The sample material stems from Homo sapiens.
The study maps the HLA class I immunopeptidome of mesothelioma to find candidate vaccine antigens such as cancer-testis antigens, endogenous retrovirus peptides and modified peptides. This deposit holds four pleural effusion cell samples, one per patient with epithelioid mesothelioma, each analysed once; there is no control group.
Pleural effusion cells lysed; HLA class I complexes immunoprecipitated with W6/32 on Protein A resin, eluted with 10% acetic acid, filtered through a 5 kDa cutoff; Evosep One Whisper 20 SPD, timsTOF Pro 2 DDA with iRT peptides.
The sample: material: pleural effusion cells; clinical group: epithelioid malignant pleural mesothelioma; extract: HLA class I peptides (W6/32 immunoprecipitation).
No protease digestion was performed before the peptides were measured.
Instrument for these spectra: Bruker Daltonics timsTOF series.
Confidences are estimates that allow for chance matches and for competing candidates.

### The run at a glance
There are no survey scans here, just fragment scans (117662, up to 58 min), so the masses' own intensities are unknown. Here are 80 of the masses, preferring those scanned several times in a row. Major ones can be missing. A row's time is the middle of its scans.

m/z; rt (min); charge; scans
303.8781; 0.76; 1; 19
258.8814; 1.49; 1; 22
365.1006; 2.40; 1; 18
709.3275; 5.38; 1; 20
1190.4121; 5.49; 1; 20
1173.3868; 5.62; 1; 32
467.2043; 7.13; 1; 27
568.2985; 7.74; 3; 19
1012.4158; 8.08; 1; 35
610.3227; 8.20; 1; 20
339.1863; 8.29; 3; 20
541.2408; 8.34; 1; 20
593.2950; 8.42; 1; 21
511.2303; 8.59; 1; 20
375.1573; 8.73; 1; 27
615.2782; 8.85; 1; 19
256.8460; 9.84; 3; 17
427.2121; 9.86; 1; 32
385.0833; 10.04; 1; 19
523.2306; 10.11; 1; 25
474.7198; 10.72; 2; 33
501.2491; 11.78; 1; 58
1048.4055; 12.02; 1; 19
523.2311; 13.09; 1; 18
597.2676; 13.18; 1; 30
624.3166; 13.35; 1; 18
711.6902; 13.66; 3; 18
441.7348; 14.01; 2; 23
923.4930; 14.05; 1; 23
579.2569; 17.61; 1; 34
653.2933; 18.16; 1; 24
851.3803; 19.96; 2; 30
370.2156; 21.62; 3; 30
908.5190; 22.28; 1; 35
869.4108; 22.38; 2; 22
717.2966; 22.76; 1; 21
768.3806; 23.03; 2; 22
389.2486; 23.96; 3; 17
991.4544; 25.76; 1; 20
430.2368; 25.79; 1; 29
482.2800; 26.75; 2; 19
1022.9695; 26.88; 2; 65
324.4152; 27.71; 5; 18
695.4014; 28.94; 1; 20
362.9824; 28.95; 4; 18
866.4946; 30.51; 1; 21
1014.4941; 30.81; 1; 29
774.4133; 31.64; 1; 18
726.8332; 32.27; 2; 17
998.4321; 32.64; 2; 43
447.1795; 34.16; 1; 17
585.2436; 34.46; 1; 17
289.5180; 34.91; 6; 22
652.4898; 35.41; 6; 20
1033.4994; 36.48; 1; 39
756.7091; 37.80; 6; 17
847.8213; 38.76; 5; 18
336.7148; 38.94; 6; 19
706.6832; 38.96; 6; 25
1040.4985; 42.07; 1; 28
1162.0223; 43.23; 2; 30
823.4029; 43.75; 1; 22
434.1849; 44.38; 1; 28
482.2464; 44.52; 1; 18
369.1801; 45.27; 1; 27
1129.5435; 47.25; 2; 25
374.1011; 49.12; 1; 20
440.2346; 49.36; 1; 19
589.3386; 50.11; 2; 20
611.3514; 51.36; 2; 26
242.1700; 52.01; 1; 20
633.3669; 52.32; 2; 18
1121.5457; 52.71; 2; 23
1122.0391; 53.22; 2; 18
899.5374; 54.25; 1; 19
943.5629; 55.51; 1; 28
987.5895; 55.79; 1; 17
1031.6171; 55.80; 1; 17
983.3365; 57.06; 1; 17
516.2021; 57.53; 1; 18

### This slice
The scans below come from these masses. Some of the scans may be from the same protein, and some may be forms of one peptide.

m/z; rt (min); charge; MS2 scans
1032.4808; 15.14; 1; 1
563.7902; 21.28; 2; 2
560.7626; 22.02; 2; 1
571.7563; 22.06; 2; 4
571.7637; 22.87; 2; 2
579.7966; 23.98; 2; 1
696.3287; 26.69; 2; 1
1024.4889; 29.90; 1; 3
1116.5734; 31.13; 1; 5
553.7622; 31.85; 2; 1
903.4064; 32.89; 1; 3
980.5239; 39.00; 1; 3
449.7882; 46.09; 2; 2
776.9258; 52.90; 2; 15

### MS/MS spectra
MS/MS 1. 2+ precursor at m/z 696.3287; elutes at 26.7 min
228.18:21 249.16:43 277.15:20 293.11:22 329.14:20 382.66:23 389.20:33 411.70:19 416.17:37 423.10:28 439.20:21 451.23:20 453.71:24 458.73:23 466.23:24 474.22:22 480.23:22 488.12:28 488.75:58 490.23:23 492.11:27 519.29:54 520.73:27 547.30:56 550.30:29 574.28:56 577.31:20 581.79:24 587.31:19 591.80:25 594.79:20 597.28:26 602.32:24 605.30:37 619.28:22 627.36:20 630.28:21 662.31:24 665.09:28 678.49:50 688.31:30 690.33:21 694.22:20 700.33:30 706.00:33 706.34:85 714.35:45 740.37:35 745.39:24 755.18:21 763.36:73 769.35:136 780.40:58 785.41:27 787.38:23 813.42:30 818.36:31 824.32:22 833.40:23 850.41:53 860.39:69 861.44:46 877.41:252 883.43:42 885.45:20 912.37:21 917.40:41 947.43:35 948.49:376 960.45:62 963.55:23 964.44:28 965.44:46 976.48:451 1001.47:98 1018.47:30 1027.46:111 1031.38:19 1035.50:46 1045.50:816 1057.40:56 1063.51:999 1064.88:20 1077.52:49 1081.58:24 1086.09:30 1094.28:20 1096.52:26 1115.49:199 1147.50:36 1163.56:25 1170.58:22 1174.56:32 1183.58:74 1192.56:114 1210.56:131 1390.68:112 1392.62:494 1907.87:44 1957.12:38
Interpreted peaks: {"329.14": "y2 +FY", "416.17": "y3 +S", "787.38": "y7", "1115.49": "y10 +DRG", "277.15": "b2 +YL", "605.30": "b5 +DRG", "706.34": "b6 +T", "763.36": "b7 +G", "877.41": "b8 +N", "439.20": "b8 2+", "976.48": "b9 +V", "488.75": "b9 2+", "1063.51": "b10 +S", "1210.56": "b11 +F", "769.35": "y7-H2O", "587.31": "b5-H2O", "688.31": "b6-H2O", "745.39": "b7-H2O", "860.39": "b8-NH3", "480.23": "b9-NH3 2+", "1045.50": "b10-H2O", "1192.56": "b11-H2O", "597.28": "b11-NH3 2+", "249.16": "a2", "948.49": "a9", "1035.50": "a10"}
Putative IDs: {"YLDRGTGNVSFY": 0.99}

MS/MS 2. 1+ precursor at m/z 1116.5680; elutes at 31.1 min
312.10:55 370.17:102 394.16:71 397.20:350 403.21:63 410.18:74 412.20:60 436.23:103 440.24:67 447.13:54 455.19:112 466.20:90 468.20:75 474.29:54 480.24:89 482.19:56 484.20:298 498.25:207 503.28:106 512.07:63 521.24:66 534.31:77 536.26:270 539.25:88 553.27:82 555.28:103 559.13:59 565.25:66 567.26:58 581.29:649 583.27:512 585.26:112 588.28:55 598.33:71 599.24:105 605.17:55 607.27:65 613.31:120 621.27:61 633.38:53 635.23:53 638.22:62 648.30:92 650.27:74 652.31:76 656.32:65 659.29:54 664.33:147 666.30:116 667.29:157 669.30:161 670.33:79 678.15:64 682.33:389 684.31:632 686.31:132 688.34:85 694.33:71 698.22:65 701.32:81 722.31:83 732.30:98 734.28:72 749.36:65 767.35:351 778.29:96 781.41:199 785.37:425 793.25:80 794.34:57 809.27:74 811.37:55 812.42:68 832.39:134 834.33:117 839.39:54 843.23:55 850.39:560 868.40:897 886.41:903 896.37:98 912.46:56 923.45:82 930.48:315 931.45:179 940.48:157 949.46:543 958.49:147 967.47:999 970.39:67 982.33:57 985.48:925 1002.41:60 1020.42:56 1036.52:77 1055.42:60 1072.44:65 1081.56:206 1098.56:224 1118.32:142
Interpreted peaks: {"534.31": "y5", "633.38": "y6 +V", "930.48": "y9 +PAE", "484.20": "b5", "583.27": "b6 +V", "684.31": "b7 +T", "785.37": "b8 +T", "886.41": "b9 +T", "985.48": "b10 +V", "466.20": "b5-H2O", "565.25": "b6-H2O", "666.30": "b7-H2O", "767.35": "b8-H2O", "868.40": "b9-H2O", "967.47": "b10-H2O", "555.28": "a6", "656.32": "a7", "1098.56": "precursor-H2O", "397.20": "PAEV internal", "403.21": "VTTT internal", "498.25": "PAEVT internal"}
Putative IDs: {"GEPAEVTTTVL": 0.99}

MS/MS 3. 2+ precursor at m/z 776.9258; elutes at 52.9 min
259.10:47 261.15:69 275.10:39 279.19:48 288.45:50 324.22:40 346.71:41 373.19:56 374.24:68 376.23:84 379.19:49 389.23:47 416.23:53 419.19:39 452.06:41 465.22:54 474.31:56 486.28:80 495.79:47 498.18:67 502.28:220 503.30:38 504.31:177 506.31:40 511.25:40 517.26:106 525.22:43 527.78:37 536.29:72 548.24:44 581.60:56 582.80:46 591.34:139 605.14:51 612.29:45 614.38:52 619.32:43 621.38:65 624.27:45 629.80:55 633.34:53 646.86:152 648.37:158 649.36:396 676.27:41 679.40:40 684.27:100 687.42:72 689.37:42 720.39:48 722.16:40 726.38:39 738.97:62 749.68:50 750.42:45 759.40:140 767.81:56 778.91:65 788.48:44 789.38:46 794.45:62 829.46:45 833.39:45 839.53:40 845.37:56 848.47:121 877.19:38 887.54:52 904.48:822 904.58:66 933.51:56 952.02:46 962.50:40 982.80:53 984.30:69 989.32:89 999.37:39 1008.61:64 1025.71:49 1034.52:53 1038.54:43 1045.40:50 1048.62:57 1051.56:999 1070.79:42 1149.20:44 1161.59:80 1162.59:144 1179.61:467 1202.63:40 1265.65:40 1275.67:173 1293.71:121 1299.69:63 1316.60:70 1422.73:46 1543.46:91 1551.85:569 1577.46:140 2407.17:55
Interpreted peaks: no assignments
Putative IDs: no peptide assigned

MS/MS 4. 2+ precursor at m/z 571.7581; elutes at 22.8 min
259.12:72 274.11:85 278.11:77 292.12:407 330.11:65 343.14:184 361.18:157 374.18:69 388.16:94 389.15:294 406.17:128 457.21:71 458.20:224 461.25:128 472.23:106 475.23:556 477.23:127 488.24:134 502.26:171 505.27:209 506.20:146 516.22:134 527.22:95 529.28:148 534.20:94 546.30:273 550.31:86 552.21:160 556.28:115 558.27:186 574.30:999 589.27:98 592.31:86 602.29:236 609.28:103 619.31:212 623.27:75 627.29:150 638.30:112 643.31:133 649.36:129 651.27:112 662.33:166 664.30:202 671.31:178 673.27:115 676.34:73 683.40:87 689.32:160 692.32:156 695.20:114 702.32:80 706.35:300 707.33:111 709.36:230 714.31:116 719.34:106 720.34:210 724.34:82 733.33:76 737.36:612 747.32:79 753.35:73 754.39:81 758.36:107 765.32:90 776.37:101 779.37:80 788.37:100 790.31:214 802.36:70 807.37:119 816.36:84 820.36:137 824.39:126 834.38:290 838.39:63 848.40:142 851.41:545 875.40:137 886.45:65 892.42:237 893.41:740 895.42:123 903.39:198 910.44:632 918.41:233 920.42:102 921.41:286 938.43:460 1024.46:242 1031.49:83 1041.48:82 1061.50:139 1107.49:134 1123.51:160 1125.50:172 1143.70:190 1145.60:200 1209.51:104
Interpreted peaks: {"292.12": "y2 +SW", "406.17": "y3 +N", "910.44": "y7", "1041.48": "y8 +M", "361.18": "b3 +TMK", "475.23": "b4 +N", "574.30": "b5 +V", "737.36": "b6 +Y", "851.41": "b7 +N", "938.43": "b8 +S", "274.11": "y2-H2O", "388.16": "y3-H2O", "389.15": "y3-NH3", "552.21": "y4-NH3", "651.27": "y5-NH3", "765.32": "y6-NH3", "892.42": "y7-H2O", "893.41": "y7-NH3", "1024.46": "y8-NH3", "457.21": "b4-H2O", "458.20": "b4-NH3", "556.28": "b5-H2O", "719.34": "b6-H2O", "720.34": "b6-NH3", "834.38": "b7-NH3", "920.42": "b8-H2O", "921.41": "b8-NH3", "546.30": "a5", "709.36": "a6", "278.11": "YN internal", "374.18": "MKN internal", "505.27": "KNVY internal"}
Putative IDs: {"TMKNVYNSW": 0.90}

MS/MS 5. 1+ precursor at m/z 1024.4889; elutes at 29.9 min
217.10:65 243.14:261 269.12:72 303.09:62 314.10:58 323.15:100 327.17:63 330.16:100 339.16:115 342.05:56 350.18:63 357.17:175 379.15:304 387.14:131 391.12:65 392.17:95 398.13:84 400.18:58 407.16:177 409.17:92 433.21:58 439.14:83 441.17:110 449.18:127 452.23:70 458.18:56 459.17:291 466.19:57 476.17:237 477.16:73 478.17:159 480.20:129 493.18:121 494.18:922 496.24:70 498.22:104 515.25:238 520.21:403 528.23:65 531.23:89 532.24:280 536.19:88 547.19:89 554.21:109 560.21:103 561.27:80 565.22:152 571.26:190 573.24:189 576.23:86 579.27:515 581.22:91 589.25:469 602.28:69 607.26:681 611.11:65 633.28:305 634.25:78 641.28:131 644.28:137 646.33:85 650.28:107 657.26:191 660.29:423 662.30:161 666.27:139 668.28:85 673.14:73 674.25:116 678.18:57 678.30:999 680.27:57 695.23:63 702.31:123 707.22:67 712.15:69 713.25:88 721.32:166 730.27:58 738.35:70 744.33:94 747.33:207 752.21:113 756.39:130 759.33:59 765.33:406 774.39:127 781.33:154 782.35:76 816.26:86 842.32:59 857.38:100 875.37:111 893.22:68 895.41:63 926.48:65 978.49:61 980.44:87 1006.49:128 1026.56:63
Interpreted peaks: {"646.33": "y6", "774.39": "y7 +Q", "379.15": "b3 +SYQ", "494.18": "b4 +D", "607.26": "b5 +L", "678.30": "b6 +A", "765.33": "b7 +S", "756.39": "y7-H2O", "476.17": "b4-H2O", "477.16": "b4-NH3", "589.25": "b5-H2O", "660.29": "b6-H2O", "747.33": "b7-H2O", "875.37": "b8-H2O", "466.19": "a4", "579.27": "a5", "1006.49": "precursor-H2O", "357.17": "QDL internal"}
Putative IDs: {"SYQDLASQI": 0.99}

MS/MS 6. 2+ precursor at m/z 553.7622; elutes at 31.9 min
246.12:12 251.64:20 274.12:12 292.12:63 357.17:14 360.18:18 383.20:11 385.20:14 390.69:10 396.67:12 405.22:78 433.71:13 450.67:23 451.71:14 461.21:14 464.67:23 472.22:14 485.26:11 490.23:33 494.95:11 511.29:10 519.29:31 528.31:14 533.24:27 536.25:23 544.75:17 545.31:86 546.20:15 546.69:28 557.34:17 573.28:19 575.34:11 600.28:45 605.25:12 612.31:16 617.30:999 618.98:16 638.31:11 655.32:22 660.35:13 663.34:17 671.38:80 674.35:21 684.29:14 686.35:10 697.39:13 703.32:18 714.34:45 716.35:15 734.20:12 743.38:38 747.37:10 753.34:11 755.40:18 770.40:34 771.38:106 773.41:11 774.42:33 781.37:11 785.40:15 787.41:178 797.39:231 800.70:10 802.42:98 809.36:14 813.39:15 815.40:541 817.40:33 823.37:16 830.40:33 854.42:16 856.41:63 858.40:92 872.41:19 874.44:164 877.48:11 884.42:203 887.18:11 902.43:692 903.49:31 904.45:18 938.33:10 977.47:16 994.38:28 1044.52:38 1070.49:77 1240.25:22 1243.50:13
Interpreted peaks: {"292.12": "y2 +SW", "490.23": "y4 +PT", "605.25": "y5 +D", "405.22": "b3 +RTF", "251.64": "b4 2+ +P", "617.30": "b5 +D", "714.34": "b6 +P", "815.40": "b7 +T", "902.43": "b8 +S", "451.71": "b8 2+", "274.12": "y2-H2O", "472.22": "y4-H2O", "684.29": "y6-H2O", "485.26": "b4-NH3", "600.28": "b5-NH3", "797.39": "b7-H2O", "884.42": "b8-H2O", "686.35": "a6", "787.41": "a7", "874.44": "a8", "544.75": "precursor-H2O 2+"}
Putative IDs: {"RTFPDPTSW": 0.90}

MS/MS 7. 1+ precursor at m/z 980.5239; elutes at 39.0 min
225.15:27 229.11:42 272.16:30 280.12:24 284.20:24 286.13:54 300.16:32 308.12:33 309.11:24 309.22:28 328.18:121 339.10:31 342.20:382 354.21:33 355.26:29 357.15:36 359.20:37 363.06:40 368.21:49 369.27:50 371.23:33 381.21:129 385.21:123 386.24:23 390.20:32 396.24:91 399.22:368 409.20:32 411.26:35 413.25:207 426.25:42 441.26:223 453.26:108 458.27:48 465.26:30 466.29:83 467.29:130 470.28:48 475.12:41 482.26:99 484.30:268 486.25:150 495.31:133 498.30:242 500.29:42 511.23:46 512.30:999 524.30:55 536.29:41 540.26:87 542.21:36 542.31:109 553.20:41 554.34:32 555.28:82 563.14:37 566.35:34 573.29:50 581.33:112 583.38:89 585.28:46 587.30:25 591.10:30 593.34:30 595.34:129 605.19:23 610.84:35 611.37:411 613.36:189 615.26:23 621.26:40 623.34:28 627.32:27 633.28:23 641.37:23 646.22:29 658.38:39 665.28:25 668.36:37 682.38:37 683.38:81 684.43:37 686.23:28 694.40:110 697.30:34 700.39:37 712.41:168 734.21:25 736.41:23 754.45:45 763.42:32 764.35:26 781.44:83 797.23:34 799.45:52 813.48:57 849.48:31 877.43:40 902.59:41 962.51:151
Interpreted peaks: {"540.26": "y5", "342.20": "b3 +LLD", "441.26": "b4 +V", "512.30": "b5 +A", "611.37": "b6 +V", "712.41": "b7 +T", "799.45": "b8 +S", "694.40": "b7-H2O", "781.44": "b8-H2O", "484.30": "a5", "583.38": "a6", "962.51": "precursor-H2O", "272.16": "AVT internal", "328.18": "LDV internal", "371.23": "VAVT internal", "385.21": "DVAV internal", "399.22": "LDVA internal"}
Putative IDs: {"LLDVAVTSY": 0.99}

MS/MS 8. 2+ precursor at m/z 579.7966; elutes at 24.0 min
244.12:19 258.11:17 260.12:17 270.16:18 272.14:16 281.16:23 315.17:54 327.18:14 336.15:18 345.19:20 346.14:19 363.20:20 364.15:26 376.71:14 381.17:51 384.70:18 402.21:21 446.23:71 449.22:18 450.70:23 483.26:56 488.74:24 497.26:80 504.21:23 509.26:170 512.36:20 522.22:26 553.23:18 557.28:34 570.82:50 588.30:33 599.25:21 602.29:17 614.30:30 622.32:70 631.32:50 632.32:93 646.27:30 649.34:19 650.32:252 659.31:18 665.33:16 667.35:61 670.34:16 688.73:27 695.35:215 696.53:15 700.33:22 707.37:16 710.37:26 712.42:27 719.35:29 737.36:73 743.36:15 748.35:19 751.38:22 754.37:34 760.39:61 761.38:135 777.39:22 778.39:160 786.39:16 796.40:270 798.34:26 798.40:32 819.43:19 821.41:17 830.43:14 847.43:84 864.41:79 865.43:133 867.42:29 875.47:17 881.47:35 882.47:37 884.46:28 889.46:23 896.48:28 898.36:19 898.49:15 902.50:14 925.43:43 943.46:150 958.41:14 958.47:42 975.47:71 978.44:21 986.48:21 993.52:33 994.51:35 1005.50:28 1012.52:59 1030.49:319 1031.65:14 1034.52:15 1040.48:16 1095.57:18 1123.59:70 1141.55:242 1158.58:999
Interpreted peaks: {"381.17": "y3 +SQF", "509.26": "y4 +K", "695.35": "y5 +W", "796.40": "y6 +T", "943.46": "y7 +F", "1030.49": "y8 +S", "363.20": "b3 +KSF", "650.32": "b5 +TW", "993.52": "b8 +KSQ", "497.26": "b8 2+", "364.15": "y3-NH3", "345.19": "b3-H2O", "446.23": "b4-H2O", "632.32": "b5-H2O", "761.38": "b6-NH3", "847.43": "b7-H2O", "488.74": "b8-NH3 2+", "622.32": "a5", "1158.58": "precursor", "315.17": "WK internal", "402.21": "WKS internal", "522.22": "SFTW internal", "994.51": "b8 iso1"}
Putative IDs: {"KSFTWKSQF": 0.99}

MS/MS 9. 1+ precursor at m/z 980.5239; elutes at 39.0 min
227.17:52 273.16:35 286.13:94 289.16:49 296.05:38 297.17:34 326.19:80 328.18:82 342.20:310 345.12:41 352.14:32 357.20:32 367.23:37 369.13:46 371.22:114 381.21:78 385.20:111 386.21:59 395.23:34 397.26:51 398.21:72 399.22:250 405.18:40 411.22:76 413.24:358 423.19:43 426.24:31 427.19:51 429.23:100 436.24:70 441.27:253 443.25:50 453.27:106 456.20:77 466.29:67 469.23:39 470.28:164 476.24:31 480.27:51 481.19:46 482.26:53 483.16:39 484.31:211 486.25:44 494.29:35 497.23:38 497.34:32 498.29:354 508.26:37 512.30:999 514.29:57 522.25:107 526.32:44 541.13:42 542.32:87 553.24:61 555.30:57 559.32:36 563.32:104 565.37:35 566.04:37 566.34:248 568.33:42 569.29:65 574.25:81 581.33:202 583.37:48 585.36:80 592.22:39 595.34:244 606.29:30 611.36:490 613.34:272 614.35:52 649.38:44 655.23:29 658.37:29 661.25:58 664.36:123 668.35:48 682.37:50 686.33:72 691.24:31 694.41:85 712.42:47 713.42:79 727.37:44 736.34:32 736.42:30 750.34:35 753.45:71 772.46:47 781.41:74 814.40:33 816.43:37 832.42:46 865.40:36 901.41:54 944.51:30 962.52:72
The same precursor as scan 7 and at about the same time. Recurring here: that scan's b3, b4, b5, b6 and b7.
Interpreted peaks: {"469.23": "y4", "227.17": "b2 +LL", "342.20": "b3 +D", "441.27": "b4 +V", "512.30": "b5 +A", "611.36": "b6 +V", "712.42": "b7 +T", "352.14": "y3-H2O", "522.25": "y5-H2O", "736.34": "y7-H2O", "494.29": "b5-H2O", "694.41": "b7-H2O", "781.41": "b8-H2O", "484.31": "a5", "583.37": "a6", "962.52": "precursor-H2O", "286.13": "DVA internal", "328.18": "LDV internal", "371.22": "VAVT internal", "385.20": "DVAV internal", "399.22": "LDVA internal", "386.21": "DVAV internal iso1"}
Putative IDs: {"LLDVAVTSY": 0.99}

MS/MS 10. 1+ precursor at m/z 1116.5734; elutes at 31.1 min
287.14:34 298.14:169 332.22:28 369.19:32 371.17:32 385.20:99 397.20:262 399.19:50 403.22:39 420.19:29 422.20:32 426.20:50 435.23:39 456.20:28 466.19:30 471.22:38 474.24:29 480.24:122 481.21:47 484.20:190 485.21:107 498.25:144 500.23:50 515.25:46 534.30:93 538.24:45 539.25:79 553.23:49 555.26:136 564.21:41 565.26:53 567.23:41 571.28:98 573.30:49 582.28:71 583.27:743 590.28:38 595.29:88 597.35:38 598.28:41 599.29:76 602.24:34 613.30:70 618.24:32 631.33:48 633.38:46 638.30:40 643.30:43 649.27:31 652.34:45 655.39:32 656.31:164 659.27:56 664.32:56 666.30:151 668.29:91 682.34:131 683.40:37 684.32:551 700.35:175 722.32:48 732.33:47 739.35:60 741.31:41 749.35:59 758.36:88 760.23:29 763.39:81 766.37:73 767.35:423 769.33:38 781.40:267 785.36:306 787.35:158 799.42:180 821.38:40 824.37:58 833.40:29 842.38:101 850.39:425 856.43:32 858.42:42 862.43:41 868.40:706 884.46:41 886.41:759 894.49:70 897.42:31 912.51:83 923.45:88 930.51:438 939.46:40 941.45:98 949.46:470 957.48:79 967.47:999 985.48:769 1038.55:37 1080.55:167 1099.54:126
The same precursor as scan 2 and at about the same time. The peaks in common include that scan's b5, b6, b7, b8, b9, b10, y5 and y6.
Interpreted peaks: {"332.22": "y3 +TVL", "534.30": "y5 +TT", "633.38": "y6 +V", "930.51": "y9 +PAE", "484.20": "b5", "583.27": "b6 +V", "684.32": "b7 +T", "785.36": "b8 +T", "886.41": "b9 +T", "985.48": "b10 +V", "912.51": "y9-H2O", "466.19": "b5-H2O", "565.26": "b6-H2O", "666.30": "b7-H2O", "767.35": "b8-H2O", "868.40": "b9-H2O", "967.47": "b10-H2O", "456.20": "a5", "656.31": "a7", "858.42": "a9", "957.48": "a10", "1099.54": "precursor-NH3", "298.14": "EPA internal", "397.20": "PAEV internal", "403.22": "VTTT internal", "498.25": "PAEVT internal", "599.29": "PAEVTT internal", "485.21": "b5 iso1"}
Putative IDs: {"GEPAEVTTTVL": 0.99}

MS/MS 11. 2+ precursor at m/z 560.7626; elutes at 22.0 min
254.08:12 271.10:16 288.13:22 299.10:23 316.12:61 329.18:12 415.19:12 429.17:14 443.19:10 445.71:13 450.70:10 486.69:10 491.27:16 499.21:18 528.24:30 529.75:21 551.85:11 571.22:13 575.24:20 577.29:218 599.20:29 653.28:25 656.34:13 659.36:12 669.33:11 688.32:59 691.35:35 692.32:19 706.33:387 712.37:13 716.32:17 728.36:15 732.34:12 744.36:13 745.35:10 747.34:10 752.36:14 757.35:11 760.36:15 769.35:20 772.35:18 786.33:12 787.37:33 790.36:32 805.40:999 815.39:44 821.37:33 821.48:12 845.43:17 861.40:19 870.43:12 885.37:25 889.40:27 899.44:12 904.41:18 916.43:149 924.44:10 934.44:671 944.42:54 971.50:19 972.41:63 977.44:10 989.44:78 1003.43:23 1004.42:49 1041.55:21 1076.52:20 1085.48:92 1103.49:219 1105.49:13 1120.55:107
Interpreted peaks: {"577.29": "y5", "706.33": "y6 +E", "805.40": "y7 +V", "934.44": "y8 +E", "316.12": "b2 +WE", "415.19": "b3 +V", "787.37": "b6 +ESR", "688.32": "y6-H2O", "916.43": "y8-H2O", "769.35": "b6-H2O", "885.37": "b7-NH3", "443.19": "b7-NH3 2+", "972.41": "b8-NH3", "288.13": "a2"}
Putative IDs: {"WEVESRDSL": 0.99}

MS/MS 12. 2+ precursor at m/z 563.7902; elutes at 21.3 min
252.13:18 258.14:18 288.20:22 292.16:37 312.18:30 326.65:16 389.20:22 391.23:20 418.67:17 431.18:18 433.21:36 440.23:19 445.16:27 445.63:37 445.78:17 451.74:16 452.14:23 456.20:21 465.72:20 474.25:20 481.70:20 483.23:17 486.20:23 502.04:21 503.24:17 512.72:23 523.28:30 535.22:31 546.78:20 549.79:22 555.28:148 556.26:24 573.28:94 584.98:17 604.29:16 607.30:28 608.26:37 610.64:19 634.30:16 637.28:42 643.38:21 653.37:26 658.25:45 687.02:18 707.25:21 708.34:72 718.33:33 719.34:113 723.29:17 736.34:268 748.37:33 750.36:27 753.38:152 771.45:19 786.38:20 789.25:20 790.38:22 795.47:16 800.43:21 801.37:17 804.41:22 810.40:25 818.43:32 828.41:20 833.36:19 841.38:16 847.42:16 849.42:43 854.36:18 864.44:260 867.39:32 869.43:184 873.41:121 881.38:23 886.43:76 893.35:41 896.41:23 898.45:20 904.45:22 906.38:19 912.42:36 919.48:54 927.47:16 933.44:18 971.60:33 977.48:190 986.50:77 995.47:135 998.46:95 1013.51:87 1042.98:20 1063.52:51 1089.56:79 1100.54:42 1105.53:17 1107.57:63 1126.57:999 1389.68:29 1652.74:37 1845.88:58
Interpreted peaks: {"391.23": "y3 +KML", "653.37": "y5 +VY", "869.43": "y7 +SE", "998.46": "y8 +E", "258.14": "b2 +KE", "573.28": "b5 +SEV", "736.34": "b6 +Y", "864.44": "b7 +K", "995.47": "b8 +M", "456.20": "b4-H2O", "556.26": "b5-NH3", "718.33": "b6-H2O", "847.42": "b7-NH3", "977.48": "b8-H2O", "708.34": "a6", "555.28": "precursor-NH3 2+", "1126.57": "precursor"}
Putative IDs: {"KESEVYKML": 0.99}

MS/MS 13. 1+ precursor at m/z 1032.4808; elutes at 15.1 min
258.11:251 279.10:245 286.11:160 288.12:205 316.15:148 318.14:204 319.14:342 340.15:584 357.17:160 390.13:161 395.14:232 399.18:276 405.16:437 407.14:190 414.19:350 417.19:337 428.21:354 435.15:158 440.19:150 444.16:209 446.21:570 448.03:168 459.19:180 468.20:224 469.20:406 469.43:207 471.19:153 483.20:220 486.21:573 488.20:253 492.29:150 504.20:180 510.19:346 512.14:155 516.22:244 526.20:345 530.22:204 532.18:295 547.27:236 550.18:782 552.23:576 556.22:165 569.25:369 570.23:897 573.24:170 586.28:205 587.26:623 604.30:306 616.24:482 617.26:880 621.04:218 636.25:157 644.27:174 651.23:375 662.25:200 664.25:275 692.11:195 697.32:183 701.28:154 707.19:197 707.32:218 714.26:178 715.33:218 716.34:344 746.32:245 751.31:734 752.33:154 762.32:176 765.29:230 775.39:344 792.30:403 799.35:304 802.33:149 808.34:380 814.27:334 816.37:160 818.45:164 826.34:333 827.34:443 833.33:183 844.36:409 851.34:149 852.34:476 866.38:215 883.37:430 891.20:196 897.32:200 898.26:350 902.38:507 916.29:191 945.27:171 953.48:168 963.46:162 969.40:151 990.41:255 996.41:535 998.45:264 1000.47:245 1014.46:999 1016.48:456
Interpreted peaks: {"446.21": "y4", "547.27": "y5 +T", "775.39": "y7 +VE", "258.11": "b2 +QE", "357.17": "b3 +V", "486.21": "b4 +E", "587.26": "b5 +T", "715.33": "b6 +Q", "844.36": "b7 +E", "428.21": "y4-H2O", "530.22": "y5-NH3", "468.20": "b4-H2O", "469.20": "b4-NH3", "569.25": "b5-H2O", "570.23": "b5-NH3", "697.32": "b6-H2O", "826.34": "b7-H2O", "827.34": "b7-NH3", "883.37": "b8-H2O", "816.37": "a7", "1014.46": "precursor-H2O", "488.20": "ETQE internal"}
Putative IDs: {"QEVETQEGL": 0.90, "LQEDTQELG": 0.05}

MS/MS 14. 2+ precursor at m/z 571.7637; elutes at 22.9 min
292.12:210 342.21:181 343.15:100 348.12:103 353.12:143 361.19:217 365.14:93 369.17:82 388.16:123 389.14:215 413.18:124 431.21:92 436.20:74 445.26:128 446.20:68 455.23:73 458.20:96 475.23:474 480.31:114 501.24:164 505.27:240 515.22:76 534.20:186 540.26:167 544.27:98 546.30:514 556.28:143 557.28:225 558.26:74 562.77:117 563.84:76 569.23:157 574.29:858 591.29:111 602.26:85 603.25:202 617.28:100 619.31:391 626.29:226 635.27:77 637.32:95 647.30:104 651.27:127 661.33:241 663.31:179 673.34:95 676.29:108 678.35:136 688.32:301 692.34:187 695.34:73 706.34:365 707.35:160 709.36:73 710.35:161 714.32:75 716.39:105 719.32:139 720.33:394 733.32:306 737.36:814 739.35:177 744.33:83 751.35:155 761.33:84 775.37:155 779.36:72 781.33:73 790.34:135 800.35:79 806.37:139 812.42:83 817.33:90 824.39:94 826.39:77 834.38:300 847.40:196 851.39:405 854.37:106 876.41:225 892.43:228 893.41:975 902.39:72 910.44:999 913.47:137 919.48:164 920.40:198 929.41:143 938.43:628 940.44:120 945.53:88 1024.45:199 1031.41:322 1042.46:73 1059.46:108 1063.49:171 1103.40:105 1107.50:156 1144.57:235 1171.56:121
The same precursor as scan 4 and at about the same time. Recurring here: that scan's b3, b4, b5, b6, b7, b8, y2 and y7.
Interpreted peaks: {"292.12": "y2 +SW", "569.23": "y4 +YN", "910.44": "y7 +KNV", "361.19": "b3 +TMK", "475.23": "b4 +N", "574.29": "b5 +V", "737.36": "b6 +Y", "369.17": "b6 2+", "851.39": "b7 +N", "938.43": "b8 +S", "388.16": "y3-H2O", "389.14": "y3-NH3", "651.27": "y5-NH3", "892.43": "y7-H2O", "893.41": "y7-NH3", "1024.45": "y8-NH3", "458.20": "b4-NH3", "556.28": "b5-H2O", "557.28": "b5-NH3", "719.32": "b6-H2O", "720.33": "b6-NH3", "834.38": "b7-NH3", "920.40": "b8-H2O", "546.30": "a5", "709.36": "a6", "562.77": "precursor-H2O 2+", "342.21": "KNV internal", "365.14": "YNS internal", "505.27": "KNVY internal"}
Putative IDs: {"TMKNVYNSW": 0.99}

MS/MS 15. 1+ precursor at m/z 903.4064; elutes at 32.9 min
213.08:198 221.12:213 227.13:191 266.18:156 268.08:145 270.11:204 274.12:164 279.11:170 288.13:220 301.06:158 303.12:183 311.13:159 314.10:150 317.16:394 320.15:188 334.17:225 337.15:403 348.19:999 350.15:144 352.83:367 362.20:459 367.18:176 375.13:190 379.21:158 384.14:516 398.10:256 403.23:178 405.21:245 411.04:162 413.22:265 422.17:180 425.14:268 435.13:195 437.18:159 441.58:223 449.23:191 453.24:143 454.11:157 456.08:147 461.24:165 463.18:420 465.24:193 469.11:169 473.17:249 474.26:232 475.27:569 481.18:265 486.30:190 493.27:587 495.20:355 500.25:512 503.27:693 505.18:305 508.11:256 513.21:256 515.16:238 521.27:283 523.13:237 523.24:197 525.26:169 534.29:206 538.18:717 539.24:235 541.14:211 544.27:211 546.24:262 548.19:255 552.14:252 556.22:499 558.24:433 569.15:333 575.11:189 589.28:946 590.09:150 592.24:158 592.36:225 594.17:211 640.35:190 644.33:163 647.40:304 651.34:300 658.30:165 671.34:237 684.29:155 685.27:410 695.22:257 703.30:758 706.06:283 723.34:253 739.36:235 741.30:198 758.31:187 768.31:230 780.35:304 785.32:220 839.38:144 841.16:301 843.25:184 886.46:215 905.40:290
Interpreted peaks: {"384.14": "y3 +SDY", "556.22": "y5 +TA", "703.30": "y6 +F", "348.19": "b3 +SLF", "449.23": "b4 +T", "685.27": "y6-H2O", "589.28": "b6-H2O"}
Putative IDs: {"SLFTASDY": 0.90}

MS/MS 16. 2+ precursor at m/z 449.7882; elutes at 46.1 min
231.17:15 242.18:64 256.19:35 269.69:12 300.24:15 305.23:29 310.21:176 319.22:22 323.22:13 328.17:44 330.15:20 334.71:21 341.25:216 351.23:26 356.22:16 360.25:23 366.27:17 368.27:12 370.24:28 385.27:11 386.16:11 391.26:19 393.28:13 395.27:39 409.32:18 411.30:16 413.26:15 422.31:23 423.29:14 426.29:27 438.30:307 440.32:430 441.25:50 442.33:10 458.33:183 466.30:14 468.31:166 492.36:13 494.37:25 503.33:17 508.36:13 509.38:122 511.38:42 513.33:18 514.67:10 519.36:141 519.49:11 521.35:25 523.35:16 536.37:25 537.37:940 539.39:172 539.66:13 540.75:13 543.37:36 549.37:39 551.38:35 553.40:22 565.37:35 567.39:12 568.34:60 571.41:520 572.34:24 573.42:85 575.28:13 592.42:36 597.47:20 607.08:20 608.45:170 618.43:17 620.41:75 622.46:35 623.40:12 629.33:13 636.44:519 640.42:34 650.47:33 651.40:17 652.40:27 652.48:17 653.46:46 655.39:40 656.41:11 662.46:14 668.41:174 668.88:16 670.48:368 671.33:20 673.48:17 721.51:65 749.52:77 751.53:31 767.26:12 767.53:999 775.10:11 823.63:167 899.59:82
Interpreted peaks: {"231.17": "y2 +VL", "458.33": "y4 +KV", "571.41": "y5 +L", "670.48": "y6 +V", "767.53": "y7 +P", "328.17": "b3 +MPV", "441.25": "b4 +L", "668.41": "b6 +KV", "334.71": "b6 2+", "440.32": "y4-H2O", "653.46": "y6-NH3", "413.26": "a4", "640.42": "a6", "310.21": "PVL internal", "341.25": "VLK internal", "438.30": "PVLK internal", "537.37": "PVLKV internal", "636.44": "PVLKVV internal"}
Putative IDs: {"MPVLKVVL": 0.85}

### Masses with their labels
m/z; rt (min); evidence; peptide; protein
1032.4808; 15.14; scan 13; QEVETQEGL; ZC3HAV1L
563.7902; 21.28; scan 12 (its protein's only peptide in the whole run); KESEVYKML; PDLIM1 (rests on one peptide)
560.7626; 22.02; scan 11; WEVESRDSL; TRIM4
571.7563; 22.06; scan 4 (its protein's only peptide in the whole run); TMKNVYNSW; IL10RB (rests on one peptide)
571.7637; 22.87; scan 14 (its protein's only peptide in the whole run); TMKNVYNSW; IL10RB (rests on one peptide)
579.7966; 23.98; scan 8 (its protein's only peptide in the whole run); KSFTWKSQF; ZNF585B (rests on one peptide)
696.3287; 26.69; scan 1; YLDRGTGNVSFY; TRIM4
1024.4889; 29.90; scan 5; SYQDLASQI; ABCD1
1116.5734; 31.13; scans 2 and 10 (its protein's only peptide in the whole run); GEPAEVTTTVL; ICAM1 (rests on one peptide)
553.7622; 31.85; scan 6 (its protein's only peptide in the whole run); RTFPDPTSW; ATR (rests on one peptide)
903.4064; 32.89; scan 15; SLFTASDY; MORF4L2
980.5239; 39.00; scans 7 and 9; LLDVAVTSY; ABCD1
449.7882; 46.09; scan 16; MPVLKVVL; SEC31A
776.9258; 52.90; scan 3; unknown; -

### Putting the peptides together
- Scans 1 and 11: 2 peptides of E3 ubiquitin-protein ligase TRIM4 (TRIM4, Q9C037). These scans cover residues 382-390 and 449-460 of its 500 residues.
- Scans 5, 7 and 9: 2 peptides of ATP-binding cassette sub-family D member 1 (ABCD1, P33897). These scans cover residues 219-227 and 309-317 of its 745 residues.